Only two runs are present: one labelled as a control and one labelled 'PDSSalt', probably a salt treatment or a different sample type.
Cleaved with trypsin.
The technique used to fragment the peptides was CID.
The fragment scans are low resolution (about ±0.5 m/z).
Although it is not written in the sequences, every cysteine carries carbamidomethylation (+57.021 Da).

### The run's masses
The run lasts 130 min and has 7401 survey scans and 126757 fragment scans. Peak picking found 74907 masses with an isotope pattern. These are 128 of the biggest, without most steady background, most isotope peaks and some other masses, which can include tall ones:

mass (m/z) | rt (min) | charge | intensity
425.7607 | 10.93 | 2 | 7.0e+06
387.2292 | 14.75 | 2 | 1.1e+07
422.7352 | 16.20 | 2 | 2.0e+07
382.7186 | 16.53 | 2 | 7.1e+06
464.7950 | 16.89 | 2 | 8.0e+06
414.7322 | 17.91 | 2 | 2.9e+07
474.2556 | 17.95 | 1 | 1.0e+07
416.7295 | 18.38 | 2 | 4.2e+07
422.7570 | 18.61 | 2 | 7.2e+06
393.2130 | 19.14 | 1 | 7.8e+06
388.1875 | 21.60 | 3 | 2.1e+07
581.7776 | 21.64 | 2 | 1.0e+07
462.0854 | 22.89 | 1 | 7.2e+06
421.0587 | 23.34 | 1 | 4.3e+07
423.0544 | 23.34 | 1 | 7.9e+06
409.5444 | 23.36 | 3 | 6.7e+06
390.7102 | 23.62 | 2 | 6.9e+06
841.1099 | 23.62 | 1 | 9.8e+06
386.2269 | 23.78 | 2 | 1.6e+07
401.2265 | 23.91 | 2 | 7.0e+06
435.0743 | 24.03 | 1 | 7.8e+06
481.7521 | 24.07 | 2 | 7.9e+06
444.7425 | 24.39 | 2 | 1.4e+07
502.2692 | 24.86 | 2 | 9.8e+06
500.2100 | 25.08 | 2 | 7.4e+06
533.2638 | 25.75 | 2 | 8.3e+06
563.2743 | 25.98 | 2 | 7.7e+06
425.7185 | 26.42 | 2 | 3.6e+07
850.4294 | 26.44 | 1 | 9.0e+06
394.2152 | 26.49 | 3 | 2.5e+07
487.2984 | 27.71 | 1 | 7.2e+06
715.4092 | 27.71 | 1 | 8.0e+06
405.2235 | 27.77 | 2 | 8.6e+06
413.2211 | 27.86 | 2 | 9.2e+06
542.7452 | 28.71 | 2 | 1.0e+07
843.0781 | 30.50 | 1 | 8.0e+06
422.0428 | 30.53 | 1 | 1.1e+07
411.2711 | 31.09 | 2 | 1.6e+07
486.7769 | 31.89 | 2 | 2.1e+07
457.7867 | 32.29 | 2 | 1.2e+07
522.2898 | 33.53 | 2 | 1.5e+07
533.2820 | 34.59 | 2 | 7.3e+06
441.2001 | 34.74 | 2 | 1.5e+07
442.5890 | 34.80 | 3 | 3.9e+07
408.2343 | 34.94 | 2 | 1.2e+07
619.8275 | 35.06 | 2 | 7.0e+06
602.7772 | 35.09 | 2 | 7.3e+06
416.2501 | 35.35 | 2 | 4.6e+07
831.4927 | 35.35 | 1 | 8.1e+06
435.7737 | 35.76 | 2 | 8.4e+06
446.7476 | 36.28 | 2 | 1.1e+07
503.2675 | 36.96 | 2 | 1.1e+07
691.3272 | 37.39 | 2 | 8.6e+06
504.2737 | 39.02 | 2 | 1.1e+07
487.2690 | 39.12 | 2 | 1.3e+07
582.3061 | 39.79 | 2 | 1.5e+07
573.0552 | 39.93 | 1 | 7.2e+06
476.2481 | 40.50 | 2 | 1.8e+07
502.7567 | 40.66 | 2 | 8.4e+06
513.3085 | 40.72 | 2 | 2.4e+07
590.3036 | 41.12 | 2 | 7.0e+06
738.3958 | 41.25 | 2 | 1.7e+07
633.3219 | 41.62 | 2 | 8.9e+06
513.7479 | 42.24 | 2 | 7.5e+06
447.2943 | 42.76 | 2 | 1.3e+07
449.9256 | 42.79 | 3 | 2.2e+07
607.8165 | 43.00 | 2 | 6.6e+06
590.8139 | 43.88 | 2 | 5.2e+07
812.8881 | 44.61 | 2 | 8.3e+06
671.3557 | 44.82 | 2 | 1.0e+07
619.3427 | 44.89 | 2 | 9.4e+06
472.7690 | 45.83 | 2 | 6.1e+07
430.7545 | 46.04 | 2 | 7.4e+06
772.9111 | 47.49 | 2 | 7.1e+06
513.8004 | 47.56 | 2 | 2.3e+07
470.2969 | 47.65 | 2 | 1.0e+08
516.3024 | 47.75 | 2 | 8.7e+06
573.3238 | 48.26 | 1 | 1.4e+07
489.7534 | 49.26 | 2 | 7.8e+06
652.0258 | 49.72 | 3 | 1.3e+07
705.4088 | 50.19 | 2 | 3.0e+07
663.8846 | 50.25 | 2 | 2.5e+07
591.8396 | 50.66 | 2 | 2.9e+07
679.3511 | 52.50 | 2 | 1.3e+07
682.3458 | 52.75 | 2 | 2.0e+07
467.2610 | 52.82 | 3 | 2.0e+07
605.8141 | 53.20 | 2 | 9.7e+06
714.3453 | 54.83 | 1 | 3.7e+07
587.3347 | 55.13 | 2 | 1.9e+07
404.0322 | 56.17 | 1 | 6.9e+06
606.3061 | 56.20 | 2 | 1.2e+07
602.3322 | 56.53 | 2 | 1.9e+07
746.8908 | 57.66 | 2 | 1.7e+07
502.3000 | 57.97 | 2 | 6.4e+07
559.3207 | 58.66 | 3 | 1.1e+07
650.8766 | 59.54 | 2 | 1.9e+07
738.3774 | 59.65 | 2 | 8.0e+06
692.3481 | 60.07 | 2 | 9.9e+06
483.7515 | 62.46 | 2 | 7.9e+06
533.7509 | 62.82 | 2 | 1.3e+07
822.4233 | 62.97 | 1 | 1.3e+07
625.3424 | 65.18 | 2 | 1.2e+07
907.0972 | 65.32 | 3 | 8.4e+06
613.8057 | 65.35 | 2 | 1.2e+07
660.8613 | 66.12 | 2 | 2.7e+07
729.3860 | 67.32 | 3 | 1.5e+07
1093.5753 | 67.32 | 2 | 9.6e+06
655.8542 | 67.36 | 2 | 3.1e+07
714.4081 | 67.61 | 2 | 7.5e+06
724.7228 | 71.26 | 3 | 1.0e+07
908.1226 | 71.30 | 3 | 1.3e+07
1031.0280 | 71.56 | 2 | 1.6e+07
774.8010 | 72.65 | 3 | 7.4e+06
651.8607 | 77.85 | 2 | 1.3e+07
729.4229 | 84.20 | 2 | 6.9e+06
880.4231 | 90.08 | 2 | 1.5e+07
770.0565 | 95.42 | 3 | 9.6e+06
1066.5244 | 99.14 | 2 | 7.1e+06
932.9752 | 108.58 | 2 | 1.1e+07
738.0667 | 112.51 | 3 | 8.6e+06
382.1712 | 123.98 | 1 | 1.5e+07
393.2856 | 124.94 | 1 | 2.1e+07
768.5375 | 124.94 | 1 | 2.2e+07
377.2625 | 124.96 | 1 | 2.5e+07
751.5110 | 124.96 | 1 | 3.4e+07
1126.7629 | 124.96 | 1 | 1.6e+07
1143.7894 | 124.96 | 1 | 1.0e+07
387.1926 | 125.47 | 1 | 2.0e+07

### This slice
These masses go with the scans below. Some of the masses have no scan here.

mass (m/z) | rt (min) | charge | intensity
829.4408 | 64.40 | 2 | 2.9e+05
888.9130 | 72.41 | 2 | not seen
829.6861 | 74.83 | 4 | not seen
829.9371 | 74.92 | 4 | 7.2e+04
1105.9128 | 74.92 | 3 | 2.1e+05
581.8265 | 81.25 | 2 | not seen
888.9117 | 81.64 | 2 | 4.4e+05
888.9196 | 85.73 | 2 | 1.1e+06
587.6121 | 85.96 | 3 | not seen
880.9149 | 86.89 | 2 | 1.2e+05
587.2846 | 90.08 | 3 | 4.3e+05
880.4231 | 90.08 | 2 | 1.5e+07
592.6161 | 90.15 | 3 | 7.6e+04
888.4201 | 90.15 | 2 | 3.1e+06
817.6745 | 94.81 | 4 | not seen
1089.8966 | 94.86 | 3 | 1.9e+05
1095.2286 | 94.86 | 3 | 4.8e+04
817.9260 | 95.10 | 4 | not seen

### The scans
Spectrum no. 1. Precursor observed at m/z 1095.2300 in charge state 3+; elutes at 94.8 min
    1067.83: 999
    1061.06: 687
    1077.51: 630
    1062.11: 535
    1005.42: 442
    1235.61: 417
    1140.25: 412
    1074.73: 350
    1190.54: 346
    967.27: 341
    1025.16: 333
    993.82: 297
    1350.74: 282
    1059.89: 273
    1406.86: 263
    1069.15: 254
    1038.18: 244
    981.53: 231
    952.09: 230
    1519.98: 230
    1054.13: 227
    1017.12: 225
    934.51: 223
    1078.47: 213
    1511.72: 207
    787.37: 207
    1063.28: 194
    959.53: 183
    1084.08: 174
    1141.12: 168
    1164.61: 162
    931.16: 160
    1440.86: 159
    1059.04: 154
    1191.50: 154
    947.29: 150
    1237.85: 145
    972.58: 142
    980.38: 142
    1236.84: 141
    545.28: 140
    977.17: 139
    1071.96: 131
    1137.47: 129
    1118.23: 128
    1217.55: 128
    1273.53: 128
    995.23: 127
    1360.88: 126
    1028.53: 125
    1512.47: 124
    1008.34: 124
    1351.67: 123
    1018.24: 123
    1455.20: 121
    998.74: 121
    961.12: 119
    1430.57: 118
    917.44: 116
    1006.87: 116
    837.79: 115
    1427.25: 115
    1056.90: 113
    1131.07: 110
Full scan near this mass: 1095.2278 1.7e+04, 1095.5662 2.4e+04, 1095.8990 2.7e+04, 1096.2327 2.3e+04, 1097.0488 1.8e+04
Peak annotations: [(1005.42, "y9"), (1235.61, "b13"), (1140.25, "b23++"), (1074.73, "y20++"), (1190.54, "y11"), (967.27, "y18++"), (1025.16, "y19++"), (1350.74, "b14"), (1519.98, "b30++"), (934.51, "y8"), (787.37, "y7"), (1191.50, "y11 iso1"), (545.28, "y5"), (1351.67, "b14 iso1"), (917.44, "y8-NH3"), (1131.07, "y21++ or b23-H2O++")]
Likeliest peptide: GQGTGPVLIVTLVDPETESSINAAM[+15.9949]LEEGLAR
Estimated probability: 0.90

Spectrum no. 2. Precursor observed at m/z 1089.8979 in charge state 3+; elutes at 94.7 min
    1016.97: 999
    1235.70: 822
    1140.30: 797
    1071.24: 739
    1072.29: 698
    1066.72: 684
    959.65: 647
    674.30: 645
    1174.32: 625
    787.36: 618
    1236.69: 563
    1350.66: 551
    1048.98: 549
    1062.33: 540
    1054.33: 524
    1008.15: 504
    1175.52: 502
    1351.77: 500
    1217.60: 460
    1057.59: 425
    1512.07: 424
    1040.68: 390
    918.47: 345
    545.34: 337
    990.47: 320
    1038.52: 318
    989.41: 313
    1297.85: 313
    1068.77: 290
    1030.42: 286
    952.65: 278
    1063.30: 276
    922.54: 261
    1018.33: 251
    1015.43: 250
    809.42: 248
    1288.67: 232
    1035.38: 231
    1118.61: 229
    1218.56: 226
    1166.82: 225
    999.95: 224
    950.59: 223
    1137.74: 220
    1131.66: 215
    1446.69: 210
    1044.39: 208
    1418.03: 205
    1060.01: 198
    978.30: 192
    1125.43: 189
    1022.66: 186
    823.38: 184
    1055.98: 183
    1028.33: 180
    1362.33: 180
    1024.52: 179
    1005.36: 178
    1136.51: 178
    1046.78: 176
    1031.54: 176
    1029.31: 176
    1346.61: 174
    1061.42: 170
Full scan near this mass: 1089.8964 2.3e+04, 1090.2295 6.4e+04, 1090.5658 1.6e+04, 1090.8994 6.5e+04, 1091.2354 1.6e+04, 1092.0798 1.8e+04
Against scan 1, this peptide measures about 16.00 Da lighter. The peaks in common include scan 1's b13, b14, b23++, y5 and y7. Shifted by that mass, divided by the ion's charge: that scan's b30++ to 1512.07, y8 to 918.47, y9 to 989.41, y18++ to 959.65, y19++ to 1016.97.
Peak annotations: [(1016.97, "y19++"), (1235.70, "b13"), (1140.30, "b23++"), (1066.72, "y20++"), (959.65, "y18++"), (674.30, "y6"), (787.36, "y7"), (1236.69, "b13 iso1"), (1350.66, "b14"), (1351.77, "b14 iso1"), (1512.07, "b30++"), (918.47, "y8"), (545.34, "y5"), (1038.52, "b21-H2O++"), (989.41, "y9"), (1297.85, "b26++"), (922.54, "b10"), (1288.67, "b26-H2O++"), (1118.61, "b12-H2O"), (950.59, "y18-H2O++"), (823.38, "b9"), (1362.33, "b27++"), (1136.51, "b12")]
Likeliest peptide: GQGTGPVLIVTLVDPETESSINAAMLEEGLAR
Estimated probability: 0.90

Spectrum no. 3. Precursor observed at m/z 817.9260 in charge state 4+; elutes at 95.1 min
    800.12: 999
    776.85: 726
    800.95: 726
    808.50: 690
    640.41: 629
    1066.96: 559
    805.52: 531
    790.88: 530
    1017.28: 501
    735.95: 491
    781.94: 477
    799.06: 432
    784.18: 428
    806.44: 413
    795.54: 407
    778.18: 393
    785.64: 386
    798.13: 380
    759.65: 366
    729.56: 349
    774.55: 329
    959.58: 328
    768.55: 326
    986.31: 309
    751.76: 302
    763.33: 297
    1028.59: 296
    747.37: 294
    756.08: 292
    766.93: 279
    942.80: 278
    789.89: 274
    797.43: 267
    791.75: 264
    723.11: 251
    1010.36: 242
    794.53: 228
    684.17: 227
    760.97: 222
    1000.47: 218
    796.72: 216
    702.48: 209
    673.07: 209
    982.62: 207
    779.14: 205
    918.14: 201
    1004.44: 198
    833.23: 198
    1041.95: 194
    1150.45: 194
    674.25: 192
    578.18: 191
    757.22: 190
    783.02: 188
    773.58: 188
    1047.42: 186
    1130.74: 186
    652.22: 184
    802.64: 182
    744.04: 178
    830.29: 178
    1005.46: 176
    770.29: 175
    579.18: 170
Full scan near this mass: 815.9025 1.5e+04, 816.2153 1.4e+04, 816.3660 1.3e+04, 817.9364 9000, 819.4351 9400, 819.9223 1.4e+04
Peak annotations: [(1066.96, "y20++"), (1017.28, "y19++"), (959.58, "y18++")]
Likeliest peptide: GQGTGPVLIVTLVDPETESSINAAMLEEGLAR selected as M+1
Estimated probability: 0.50

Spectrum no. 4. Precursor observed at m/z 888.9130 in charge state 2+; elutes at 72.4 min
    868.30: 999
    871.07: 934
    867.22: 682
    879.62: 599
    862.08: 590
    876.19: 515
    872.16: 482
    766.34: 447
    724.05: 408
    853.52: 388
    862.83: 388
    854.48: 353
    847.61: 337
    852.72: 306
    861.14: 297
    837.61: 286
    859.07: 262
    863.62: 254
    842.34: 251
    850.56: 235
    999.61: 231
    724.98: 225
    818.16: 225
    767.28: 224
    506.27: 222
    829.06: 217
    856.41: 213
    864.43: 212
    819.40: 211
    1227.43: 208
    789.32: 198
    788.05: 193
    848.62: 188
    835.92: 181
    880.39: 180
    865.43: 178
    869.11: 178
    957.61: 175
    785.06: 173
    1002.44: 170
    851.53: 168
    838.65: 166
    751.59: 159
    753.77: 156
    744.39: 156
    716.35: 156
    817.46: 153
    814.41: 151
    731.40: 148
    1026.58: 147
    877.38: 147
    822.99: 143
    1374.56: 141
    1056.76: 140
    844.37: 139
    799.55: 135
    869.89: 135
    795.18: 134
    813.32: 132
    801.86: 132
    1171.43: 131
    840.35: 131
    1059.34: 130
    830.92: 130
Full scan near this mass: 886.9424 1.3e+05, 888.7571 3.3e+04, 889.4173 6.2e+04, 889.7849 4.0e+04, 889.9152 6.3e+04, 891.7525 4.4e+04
Peak annotations: [(766.34, "y6"), (853.52, "y14++"), (767.28, "y6 iso1"), (1227.43, "y10"), (788.05, "y13++"), (744.39, "y12++"), (1026.58, "y8"), (1374.56, "y11")]
Likeliest peptide: AMSIM[+15.9949]NSFIN[+0.9840]DIFEK
Estimated probability: 0.90

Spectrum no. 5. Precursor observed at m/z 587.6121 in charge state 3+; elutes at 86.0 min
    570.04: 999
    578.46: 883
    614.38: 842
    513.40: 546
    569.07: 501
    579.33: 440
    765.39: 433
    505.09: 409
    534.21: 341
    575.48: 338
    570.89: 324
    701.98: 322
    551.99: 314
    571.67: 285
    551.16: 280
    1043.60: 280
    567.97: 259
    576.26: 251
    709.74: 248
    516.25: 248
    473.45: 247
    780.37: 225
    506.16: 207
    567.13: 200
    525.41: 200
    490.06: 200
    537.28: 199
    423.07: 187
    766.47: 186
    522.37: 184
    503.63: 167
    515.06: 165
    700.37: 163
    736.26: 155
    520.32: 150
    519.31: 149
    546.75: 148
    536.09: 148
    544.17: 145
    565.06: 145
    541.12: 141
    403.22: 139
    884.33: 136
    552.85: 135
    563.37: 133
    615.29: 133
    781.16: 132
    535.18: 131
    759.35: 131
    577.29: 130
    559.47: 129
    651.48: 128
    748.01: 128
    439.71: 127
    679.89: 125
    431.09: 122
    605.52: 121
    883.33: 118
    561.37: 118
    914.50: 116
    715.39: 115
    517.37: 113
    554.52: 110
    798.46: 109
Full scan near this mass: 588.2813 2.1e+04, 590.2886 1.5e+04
Peak annotations: [(614.38, "y10++"), (513.40, "y8++"), (765.39, "y6"), (534.21, "b5"), (516.25, "b5-H2O"), (423.07, "y3"), (766.47, "y6 iso1"), (736.26, "b7"), (519.31, "y4-NH3"), (403.22, "b4"), (535.18, "b5 iso1"), (651.48, "y5"), (439.71, "y7++"), (679.89, "y11++"), (883.33, "b8"), (517.37, "b5-H2O iso1")]
Likeliest peptide: AMSIMN[+0.9840]SFINDIFEK
Estimated probability: 0.95

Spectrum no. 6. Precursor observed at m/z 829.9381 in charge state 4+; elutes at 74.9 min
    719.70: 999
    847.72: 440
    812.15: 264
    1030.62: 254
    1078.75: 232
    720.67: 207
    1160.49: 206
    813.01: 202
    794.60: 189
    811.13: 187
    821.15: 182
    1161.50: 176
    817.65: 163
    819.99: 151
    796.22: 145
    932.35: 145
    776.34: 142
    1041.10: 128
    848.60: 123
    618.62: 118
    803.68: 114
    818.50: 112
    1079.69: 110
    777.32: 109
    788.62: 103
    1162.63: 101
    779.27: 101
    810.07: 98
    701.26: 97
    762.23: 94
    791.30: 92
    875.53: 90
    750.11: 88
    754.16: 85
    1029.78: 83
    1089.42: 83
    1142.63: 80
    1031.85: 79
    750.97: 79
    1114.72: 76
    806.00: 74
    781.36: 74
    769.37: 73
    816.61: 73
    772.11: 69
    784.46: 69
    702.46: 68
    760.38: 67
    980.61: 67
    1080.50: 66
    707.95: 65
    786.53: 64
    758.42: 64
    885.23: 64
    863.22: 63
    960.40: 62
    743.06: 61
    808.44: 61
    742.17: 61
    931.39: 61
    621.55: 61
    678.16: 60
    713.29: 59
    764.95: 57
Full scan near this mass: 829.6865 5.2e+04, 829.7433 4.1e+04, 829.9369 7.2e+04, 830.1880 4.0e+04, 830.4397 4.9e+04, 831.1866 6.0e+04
Peak annotations: [(719.70, "y20+++"), (847.72, "y24+++"), (1078.75, "y20++"), (1160.49, "b11"), (811.13, "y15++"), (1161.50, "b11 iso1"), (932.35, "y17++ or a9"), (776.34, "b7"), (1041.10, "b19++"), (701.26, "y7"), (875.53, "y16++"), (1089.42, "b10 or b20++"), (758.42, "b7-H2O"), (960.40, "b9")]
Likeliest peptide: VGTYIELPSEAPPVIEDNRPPPGWPSSGIIK selected as M+1
Estimated probability: 0.90

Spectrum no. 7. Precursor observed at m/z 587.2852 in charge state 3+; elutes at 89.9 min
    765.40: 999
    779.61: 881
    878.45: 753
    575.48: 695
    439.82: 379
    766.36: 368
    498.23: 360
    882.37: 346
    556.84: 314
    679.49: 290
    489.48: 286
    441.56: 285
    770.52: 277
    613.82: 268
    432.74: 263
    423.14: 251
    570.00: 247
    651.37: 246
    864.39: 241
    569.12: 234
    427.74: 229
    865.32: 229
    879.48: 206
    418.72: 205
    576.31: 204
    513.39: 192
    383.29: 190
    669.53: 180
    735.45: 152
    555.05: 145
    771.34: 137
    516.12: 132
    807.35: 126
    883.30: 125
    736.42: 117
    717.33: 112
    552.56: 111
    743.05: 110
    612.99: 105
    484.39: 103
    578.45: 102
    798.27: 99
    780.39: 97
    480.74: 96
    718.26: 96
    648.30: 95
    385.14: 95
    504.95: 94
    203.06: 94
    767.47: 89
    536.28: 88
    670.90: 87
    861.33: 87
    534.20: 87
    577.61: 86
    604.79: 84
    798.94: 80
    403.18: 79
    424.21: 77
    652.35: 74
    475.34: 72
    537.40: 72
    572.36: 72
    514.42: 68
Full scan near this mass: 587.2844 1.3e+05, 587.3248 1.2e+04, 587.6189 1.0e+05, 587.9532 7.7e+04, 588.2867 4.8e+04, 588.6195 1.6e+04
Against scan 5, the neutral mass is about 0.98 Da lighter. Recurring here: scan 5's b4, b5, y3, y5, y6, y7++, y8++ and y11++.
Peak annotations: [(765.40, "y6"), (779.61, "y13++"), (878.45, "y7"), (439.82, "y7++"), (766.36, "y6 iso1"), (498.23, "b9++"), (882.37, "b8"), (556.84, "y9++"), (679.49, "y11++"), (613.82, "y10++"), (423.14, "y3"), (651.37, "y5"), (864.39, "b8-H2O"), (879.48, "y7 iso1"), (513.39, "y8++"), (383.29, "y6++"), (669.53, "b12++"), (807.35, "b14++"), (883.30, "b8 iso1"), (717.33, "b7-H2O"), (743.05, "b13++"), (612.99, "b11++"), (648.30, "b6"), (385.14, "b4-H2O"), (203.06, "b2"), (536.28, "y4"), (534.20, "b5"), (403.18, "b4"), (424.21, "y3 iso1"), (652.35, "y5 iso1")]
Likeliest peptide: AMSIMNSFINDIFEK
Estimated probability: 0.99

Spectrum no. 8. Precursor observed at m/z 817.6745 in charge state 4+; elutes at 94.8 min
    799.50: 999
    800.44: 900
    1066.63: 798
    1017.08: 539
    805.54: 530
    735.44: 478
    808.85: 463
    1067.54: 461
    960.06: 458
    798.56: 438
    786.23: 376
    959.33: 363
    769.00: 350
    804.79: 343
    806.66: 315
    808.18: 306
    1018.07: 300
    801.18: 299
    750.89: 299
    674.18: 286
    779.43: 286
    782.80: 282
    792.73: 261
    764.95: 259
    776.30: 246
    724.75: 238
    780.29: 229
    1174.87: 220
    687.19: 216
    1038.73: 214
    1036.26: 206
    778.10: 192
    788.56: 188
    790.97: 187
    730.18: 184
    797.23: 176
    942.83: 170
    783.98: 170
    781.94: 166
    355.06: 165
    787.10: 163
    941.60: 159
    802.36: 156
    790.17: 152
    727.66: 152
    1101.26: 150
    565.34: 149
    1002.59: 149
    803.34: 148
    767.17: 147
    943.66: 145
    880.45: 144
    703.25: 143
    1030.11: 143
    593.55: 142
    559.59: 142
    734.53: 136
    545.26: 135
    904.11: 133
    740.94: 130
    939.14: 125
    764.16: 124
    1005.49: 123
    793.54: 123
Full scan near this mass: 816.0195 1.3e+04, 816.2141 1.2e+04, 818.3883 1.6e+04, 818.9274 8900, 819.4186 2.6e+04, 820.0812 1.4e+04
Same neutral mass as scan 2, at another charge and at about the same time. Shared peaks include scan 2's y5, y6, y18++, y19++ and y20++.
Peak annotations: [(1066.63, "y20++"), (1017.08, "y19++"), (805.54, "b9-H2O"), (959.33, "y18++"), (806.66, "b9-H2O iso1"), (674.18, "y6"), (1038.73, "b21-H2O++"), (545.26, "y5"), (904.11, "b18++"), (1005.49, "b11-H2O")]
Likeliest peptide: GQGTGPVLIVTLVDPETESSINAAMLEEGLAR
Estimated probability: 0.60

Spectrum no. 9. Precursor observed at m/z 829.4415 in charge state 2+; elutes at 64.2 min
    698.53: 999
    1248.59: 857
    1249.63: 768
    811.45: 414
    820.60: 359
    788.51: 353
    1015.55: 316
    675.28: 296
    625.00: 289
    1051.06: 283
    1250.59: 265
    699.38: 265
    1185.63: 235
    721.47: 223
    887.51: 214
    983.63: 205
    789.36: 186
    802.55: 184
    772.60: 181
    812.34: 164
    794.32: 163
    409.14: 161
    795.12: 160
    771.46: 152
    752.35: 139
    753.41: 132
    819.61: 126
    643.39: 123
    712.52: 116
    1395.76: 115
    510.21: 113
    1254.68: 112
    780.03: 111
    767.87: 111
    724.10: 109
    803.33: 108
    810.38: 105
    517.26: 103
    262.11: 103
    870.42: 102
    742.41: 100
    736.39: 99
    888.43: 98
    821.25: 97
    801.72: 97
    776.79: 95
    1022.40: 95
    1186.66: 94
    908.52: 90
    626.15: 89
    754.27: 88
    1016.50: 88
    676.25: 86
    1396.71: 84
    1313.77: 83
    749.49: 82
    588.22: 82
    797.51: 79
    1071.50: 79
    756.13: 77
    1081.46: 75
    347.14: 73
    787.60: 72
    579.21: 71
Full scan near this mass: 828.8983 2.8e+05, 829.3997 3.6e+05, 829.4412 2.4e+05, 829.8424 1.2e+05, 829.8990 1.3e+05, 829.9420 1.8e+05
Peak annotations: [(820.60, "parent-H2O++"), (788.51, "y8"), (1015.55, "y10"), (675.28, "y7"), (1185.63, "y12"), (721.47, "y14++"), (887.51, "y9"), (983.63, "b9"), (789.36, "y8 iso1"), (771.46, "b7 or y8-NH3"), (643.39, "b6"), (1254.68, "b12"), (517.26, "y5"), (870.42, "b8"), (888.43, "y9 iso1"), (1186.66, "y12 iso1"), (1016.50, "y10 iso1"), (676.25, "y7 iso1"), (1313.77, "y13"), (588.22, "y6")]
Likeliest peptide: SEQQGLQVLSALDAAK
Estimated probability: 0.99

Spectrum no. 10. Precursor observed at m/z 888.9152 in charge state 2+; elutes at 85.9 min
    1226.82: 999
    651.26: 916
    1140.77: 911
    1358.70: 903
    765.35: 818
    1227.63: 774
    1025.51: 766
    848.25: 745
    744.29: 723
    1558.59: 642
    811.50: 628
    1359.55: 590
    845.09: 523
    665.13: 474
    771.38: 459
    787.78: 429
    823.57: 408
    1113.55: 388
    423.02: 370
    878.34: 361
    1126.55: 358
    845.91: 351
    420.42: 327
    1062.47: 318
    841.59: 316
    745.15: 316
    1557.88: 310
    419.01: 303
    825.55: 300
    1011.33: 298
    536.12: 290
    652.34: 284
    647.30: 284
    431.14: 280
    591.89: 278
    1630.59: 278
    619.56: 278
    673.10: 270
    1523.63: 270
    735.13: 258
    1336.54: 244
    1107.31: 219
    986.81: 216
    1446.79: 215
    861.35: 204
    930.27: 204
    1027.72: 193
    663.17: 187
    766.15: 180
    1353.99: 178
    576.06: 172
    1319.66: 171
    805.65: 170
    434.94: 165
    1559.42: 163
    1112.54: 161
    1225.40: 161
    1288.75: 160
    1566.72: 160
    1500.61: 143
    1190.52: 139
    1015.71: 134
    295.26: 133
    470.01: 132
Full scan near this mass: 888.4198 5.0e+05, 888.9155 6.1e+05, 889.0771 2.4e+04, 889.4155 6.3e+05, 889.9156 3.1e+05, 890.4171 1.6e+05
Peak annotations: [(651.26, "y5"), (1358.70, "y11"), (765.35, "y6"), (1025.51, "y8"), (1558.59, "y13"), (1359.55, "y11 iso1"), (665.13, "b6"), (423.02, "y3"), (878.34, "y7"), (1126.55, "b10"), (419.01, "b4"), (536.12, "y4"), (652.34, "y5 iso1"), (647.30, "b6-H2O"), (1630.59, "b14"), (735.13, "b7-NH3"), (1336.54, "b12-H2O"), (861.35, "y7-NH3"), (1559.42, "y13 iso1"), (1112.54, "y9")]
Likeliest peptide: AM[+15.9949]SIMN[+0.9840]SFINDIFEK
Estimated probability: 0.50
Alternative assignments: AMSIM[+15.9949]N[+0.9840]SFINDIFEK (0.45)
These differ only in where the modification sits.

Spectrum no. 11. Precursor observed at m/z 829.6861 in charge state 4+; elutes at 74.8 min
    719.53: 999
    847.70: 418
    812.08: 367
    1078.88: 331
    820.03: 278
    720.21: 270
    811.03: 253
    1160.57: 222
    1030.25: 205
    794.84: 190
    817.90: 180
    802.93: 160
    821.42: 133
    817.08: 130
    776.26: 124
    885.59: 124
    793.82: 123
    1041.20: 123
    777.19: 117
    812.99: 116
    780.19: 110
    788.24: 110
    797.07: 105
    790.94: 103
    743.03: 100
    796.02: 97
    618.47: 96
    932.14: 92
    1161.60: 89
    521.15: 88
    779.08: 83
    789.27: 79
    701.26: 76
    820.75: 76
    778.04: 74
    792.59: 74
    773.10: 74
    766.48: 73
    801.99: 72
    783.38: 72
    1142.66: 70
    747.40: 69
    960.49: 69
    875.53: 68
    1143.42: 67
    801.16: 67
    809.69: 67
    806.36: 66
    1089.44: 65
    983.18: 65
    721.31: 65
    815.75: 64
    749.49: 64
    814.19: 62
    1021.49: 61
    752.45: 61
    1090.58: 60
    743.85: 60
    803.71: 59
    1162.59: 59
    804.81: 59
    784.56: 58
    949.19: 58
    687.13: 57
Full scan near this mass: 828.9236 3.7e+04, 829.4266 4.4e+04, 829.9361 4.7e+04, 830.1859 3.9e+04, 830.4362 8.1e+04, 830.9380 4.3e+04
Peak annotations: [(719.53, "y20+++"), (847.70, "y24+++"), (1078.88, "y20++"), (811.03, "y15++"), (1160.57, "b11"), (1030.25, "y19++"), (776.26, "b7"), (1041.20, "b19++ or y10"), (618.47, "y12++"), (932.14, "y17++"), (1161.60, "b11 iso1"), (521.15, "y10++"), (701.26, "y7"), (960.49, "b9"), (875.53, "y16++")]
Likeliest peptide: VGTYIELPSEAPPVIEDNRPPPGWPSSGIIK
Estimated probability: 0.90

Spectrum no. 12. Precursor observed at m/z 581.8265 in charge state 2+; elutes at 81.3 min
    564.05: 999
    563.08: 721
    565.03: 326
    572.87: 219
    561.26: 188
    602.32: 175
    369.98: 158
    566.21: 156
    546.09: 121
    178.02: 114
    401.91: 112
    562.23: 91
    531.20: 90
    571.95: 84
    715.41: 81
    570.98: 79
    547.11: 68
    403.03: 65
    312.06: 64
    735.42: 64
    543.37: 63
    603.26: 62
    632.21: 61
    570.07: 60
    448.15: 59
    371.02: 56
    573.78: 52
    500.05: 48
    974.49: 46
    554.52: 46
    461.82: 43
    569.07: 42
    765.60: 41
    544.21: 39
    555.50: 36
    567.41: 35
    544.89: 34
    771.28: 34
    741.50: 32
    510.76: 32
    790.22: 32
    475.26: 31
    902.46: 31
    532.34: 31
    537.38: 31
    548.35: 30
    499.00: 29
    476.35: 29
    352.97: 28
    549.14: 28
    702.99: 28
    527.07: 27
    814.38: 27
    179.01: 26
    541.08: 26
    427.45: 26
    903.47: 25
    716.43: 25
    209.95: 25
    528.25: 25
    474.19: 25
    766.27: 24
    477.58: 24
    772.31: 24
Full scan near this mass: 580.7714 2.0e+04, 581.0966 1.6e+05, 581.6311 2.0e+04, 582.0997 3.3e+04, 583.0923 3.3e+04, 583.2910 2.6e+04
Peak annotations: [(572.87, "parent-H2O++"), (561.26, "b5"), (602.32, "y7"), (562.23, "b5 iso1"), (531.20, "y6"), (715.41, "y8"), (603.26, "y7 iso1"), (632.21, "b6"), (448.15, "b4"), (974.49, "b10"), (532.34, "y6 iso1"), (814.38, "y9"), (903.47, "b9"), (716.43, "y8 iso1"), (474.19, "y5")]
Likeliest peptide: NYAVLAGTLAGL
Estimated probability: 0.95

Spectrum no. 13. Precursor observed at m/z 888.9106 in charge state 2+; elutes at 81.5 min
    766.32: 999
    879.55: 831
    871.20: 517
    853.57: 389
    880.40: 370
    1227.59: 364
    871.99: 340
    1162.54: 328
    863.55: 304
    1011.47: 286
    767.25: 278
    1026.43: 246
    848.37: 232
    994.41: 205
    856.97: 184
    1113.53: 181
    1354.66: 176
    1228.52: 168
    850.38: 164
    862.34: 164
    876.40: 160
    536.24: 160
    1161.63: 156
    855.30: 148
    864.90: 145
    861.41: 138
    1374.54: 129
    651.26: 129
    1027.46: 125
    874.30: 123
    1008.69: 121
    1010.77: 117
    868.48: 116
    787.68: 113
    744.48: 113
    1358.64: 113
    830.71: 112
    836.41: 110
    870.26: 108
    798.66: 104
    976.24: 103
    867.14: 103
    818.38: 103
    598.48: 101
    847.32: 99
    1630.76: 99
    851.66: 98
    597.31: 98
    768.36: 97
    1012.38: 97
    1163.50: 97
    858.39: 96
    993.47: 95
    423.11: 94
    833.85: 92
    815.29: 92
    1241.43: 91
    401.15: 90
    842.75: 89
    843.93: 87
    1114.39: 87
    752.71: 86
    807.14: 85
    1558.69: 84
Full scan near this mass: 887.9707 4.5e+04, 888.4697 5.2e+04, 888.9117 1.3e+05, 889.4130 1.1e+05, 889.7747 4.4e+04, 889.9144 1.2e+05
The same precursor as scan 4, but 9 min later. Shared peaks include that scan's y6, y8, y10, y11, y12++ and y14++.
Peak annotations: [(766.32, "y6"), (879.55, "y7"), (853.57, "y14++"), (1227.59, "y10"), (1011.47, "b9"), (767.25, "y6 iso1"), (1026.43, "y8"), (994.41, "b9-NH3"), (1113.53, "y9"), (1354.66, "b12"), (1228.52, "y10 iso1"), (536.24, "y4"), (861.41, "y7-H2O"), (1374.54, "y11"), (651.26, "y5"), (1027.46, "y8 iso1"), (744.48, "y12++"), (1630.76, "b14"), (1012.38, "b9 iso1"), (993.47, "b9-H2O"), (423.11, "y3"), (1241.43, "b11"), (1114.39, "y9 iso1")]
Likeliest peptide: AMSIM[+15.9949]NSFIN[+0.9840]DIFEK
Estimated probability: 0.60
Alternative assignments: AM[+15.9949]SIMNSFIN[+0.9840]DIFEK (0.40)
These differ only in where the modification sits.

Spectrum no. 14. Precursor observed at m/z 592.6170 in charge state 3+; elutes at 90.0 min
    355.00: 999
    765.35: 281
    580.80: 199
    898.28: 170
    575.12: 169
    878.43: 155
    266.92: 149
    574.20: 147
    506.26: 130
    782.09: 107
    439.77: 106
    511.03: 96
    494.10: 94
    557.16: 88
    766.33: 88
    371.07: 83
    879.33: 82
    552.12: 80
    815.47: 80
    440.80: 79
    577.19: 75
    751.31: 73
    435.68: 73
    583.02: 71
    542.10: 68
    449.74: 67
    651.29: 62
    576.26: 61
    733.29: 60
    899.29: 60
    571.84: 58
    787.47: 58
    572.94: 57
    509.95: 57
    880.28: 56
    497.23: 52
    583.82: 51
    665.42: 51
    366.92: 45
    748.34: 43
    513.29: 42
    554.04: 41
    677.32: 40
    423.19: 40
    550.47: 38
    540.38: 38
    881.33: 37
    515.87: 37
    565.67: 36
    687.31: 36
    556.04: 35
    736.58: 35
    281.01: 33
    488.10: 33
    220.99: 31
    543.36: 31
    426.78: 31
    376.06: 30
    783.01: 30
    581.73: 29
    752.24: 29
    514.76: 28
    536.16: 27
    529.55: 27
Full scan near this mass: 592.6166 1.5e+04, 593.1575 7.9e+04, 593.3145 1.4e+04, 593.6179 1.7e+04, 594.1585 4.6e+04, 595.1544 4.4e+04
Against scan 7, this peptide measures about 16.00 Da heavier. The peaks in common include scan 7's y3, y4, y5, y6, y7, y7++, y8++ and y9++. Moved by the same mass, divided by the ion's charge: scan 7's b8 to 898.28, b9++ to 506.26, y11++ to 687.31, y13++ to 787.47.
Peak annotations: [(765.35, "y6"), (898.28, "b8"), (878.43, "y7"), (506.26, "b9++"), (439.77, "y7++"), (557.16, "y9++"), (766.33, "y6 iso1"), (879.33, "y7 iso1"), (751.31, "b7"), (651.29, "y5"), (899.29, "b8 iso1"), (787.47, "y13++"), (513.29, "y8++"), (423.19, "y3"), (687.31, "y11++"), (752.24, "b7 iso1"), (536.16, "y4")]
Likeliest peptide: AMSIM[+15.9949]NSFINDIFEK
Estimated probability: 0.95

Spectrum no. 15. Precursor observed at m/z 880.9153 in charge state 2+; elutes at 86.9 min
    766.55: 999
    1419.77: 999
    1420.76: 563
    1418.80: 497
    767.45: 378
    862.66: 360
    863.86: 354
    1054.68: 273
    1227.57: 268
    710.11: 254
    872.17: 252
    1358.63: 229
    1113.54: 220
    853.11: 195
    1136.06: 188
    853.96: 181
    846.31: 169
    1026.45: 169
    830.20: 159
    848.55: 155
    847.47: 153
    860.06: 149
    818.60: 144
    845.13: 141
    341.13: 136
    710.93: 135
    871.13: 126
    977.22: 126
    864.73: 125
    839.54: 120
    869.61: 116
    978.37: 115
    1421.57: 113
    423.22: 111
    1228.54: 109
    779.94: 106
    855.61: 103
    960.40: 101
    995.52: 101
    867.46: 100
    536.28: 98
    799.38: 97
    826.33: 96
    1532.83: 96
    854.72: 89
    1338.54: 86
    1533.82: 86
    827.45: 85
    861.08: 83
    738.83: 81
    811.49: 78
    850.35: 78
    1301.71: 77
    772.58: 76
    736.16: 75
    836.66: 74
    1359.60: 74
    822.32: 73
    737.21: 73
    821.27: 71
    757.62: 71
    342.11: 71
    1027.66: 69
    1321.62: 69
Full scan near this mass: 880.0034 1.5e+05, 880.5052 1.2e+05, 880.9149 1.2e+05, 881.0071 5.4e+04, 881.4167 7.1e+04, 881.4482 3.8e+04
Relative to scan 7, the neutral mass is about 0.98 Da heavier. Shared peaks include that scan's y3, y4 and y13++.
Peak annotations: [(766.55, "y6"), (767.45, "y6 iso1"), (1227.57, "y10"), (872.17, "parent-H2O++"), (1358.63, "y11"), (1113.54, "y9"), (1026.45, "y8"), (423.22, "y3"), (1228.54, "y10 iso1"), (779.94, "y13++"), (995.52, "b9"), (536.28, "y4"), (1338.54, "b12"), (1359.60, "y11 iso1"), (1321.62, "b12-NH3")]
Likeliest peptide: AMSIMNSFIN[+0.9840]DIFEK
Estimated probability: 0.95

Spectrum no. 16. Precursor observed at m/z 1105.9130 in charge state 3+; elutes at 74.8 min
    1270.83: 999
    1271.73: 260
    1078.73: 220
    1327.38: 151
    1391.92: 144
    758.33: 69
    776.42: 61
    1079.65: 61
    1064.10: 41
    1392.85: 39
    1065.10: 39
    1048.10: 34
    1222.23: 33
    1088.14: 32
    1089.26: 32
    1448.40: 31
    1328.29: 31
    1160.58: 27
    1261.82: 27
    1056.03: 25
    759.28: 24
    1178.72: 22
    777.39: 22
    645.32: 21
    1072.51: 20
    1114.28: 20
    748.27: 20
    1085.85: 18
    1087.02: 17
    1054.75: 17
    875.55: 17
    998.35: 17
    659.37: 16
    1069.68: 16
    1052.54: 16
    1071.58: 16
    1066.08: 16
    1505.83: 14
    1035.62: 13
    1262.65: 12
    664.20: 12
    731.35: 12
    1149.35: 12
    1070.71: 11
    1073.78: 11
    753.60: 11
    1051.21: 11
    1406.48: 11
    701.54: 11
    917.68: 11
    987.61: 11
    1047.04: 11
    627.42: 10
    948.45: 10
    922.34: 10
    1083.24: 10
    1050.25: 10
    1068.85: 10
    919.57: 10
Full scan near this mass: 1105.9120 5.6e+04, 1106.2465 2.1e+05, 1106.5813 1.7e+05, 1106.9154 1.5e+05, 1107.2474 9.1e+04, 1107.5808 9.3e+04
The same neutral mass as scan 11, at another charge and at about the same time. The peaks in common include that scan's b7, b11 and y20++.
Peak annotations: [(1270.83, "y24++"), (1078.73, "y20++"), (1327.38, "y25++"), (1391.92, "y13 or y26++"), (758.33, "b7-H2O"), (776.42, "b7"), (1222.23, "y23++"), (1448.40, "y27++"), (1160.58, "b11"), (1261.82, "y24-H2O++"), (759.28, "b7-H2O iso1"), (1178.72, "y22++"), (777.39, "b7 iso1"), (645.32, "b6-H2O")]
Likeliest peptide: VGTYIELPSEAPPVIEDNRPPPGWPSSGIIK
Estimated probability: 0.90

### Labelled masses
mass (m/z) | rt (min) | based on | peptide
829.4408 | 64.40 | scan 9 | SEQQGLQVLSALDAAK
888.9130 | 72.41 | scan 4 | AMSIM[+15.9949]NSFIN[+0.9840]DIFEK
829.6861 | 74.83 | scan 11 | VGTYIELPSEAPPVIEDNRPPPGWPSSGIIK
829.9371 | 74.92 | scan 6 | VGTYIELPSEAPPVIEDNRPPPGWPSSGIIK selected as M+1
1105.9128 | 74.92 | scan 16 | VGTYIELPSEAPPVIEDNRPPPGWPSSGIIK
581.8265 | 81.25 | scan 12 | NYAVLAGTLAGL
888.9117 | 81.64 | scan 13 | AMSIM[+15.9949]NSFIN[+0.9840]DIFEK (site uncertain)
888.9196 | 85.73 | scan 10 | AM[+15.9949]SIMN[+0.9840]SFINDIFEK (site uncertain)
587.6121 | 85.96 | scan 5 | AMSIMN[+0.9840]SFINDIFEK
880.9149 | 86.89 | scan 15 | AMSIMNSFIN[+0.9840]DIFEK
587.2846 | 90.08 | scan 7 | AMSIMNSFINDIFEK
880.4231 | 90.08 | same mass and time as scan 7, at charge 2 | AMSIMNSFINDIFEK
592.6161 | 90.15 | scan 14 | AMSIM[+15.9949]NSFINDIFEK
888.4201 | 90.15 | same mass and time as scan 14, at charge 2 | AMSIM[+15.9949]NSFINDIFEK
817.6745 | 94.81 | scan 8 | GQGTGPVLIVTLVDPETESSINAAMLEEGLAR (uncertain)
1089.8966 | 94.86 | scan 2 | GQGTGPVLIVTLVDPETESSINAAMLEEGLAR
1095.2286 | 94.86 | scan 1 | GQGTGPVLIVTLVDPETESSINAAM[+15.9949]LEEGLAR
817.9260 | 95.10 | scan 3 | GQGTGPVLIVTLVDPETESSINAAMLEEGLAR selected as M+1 (only a guess)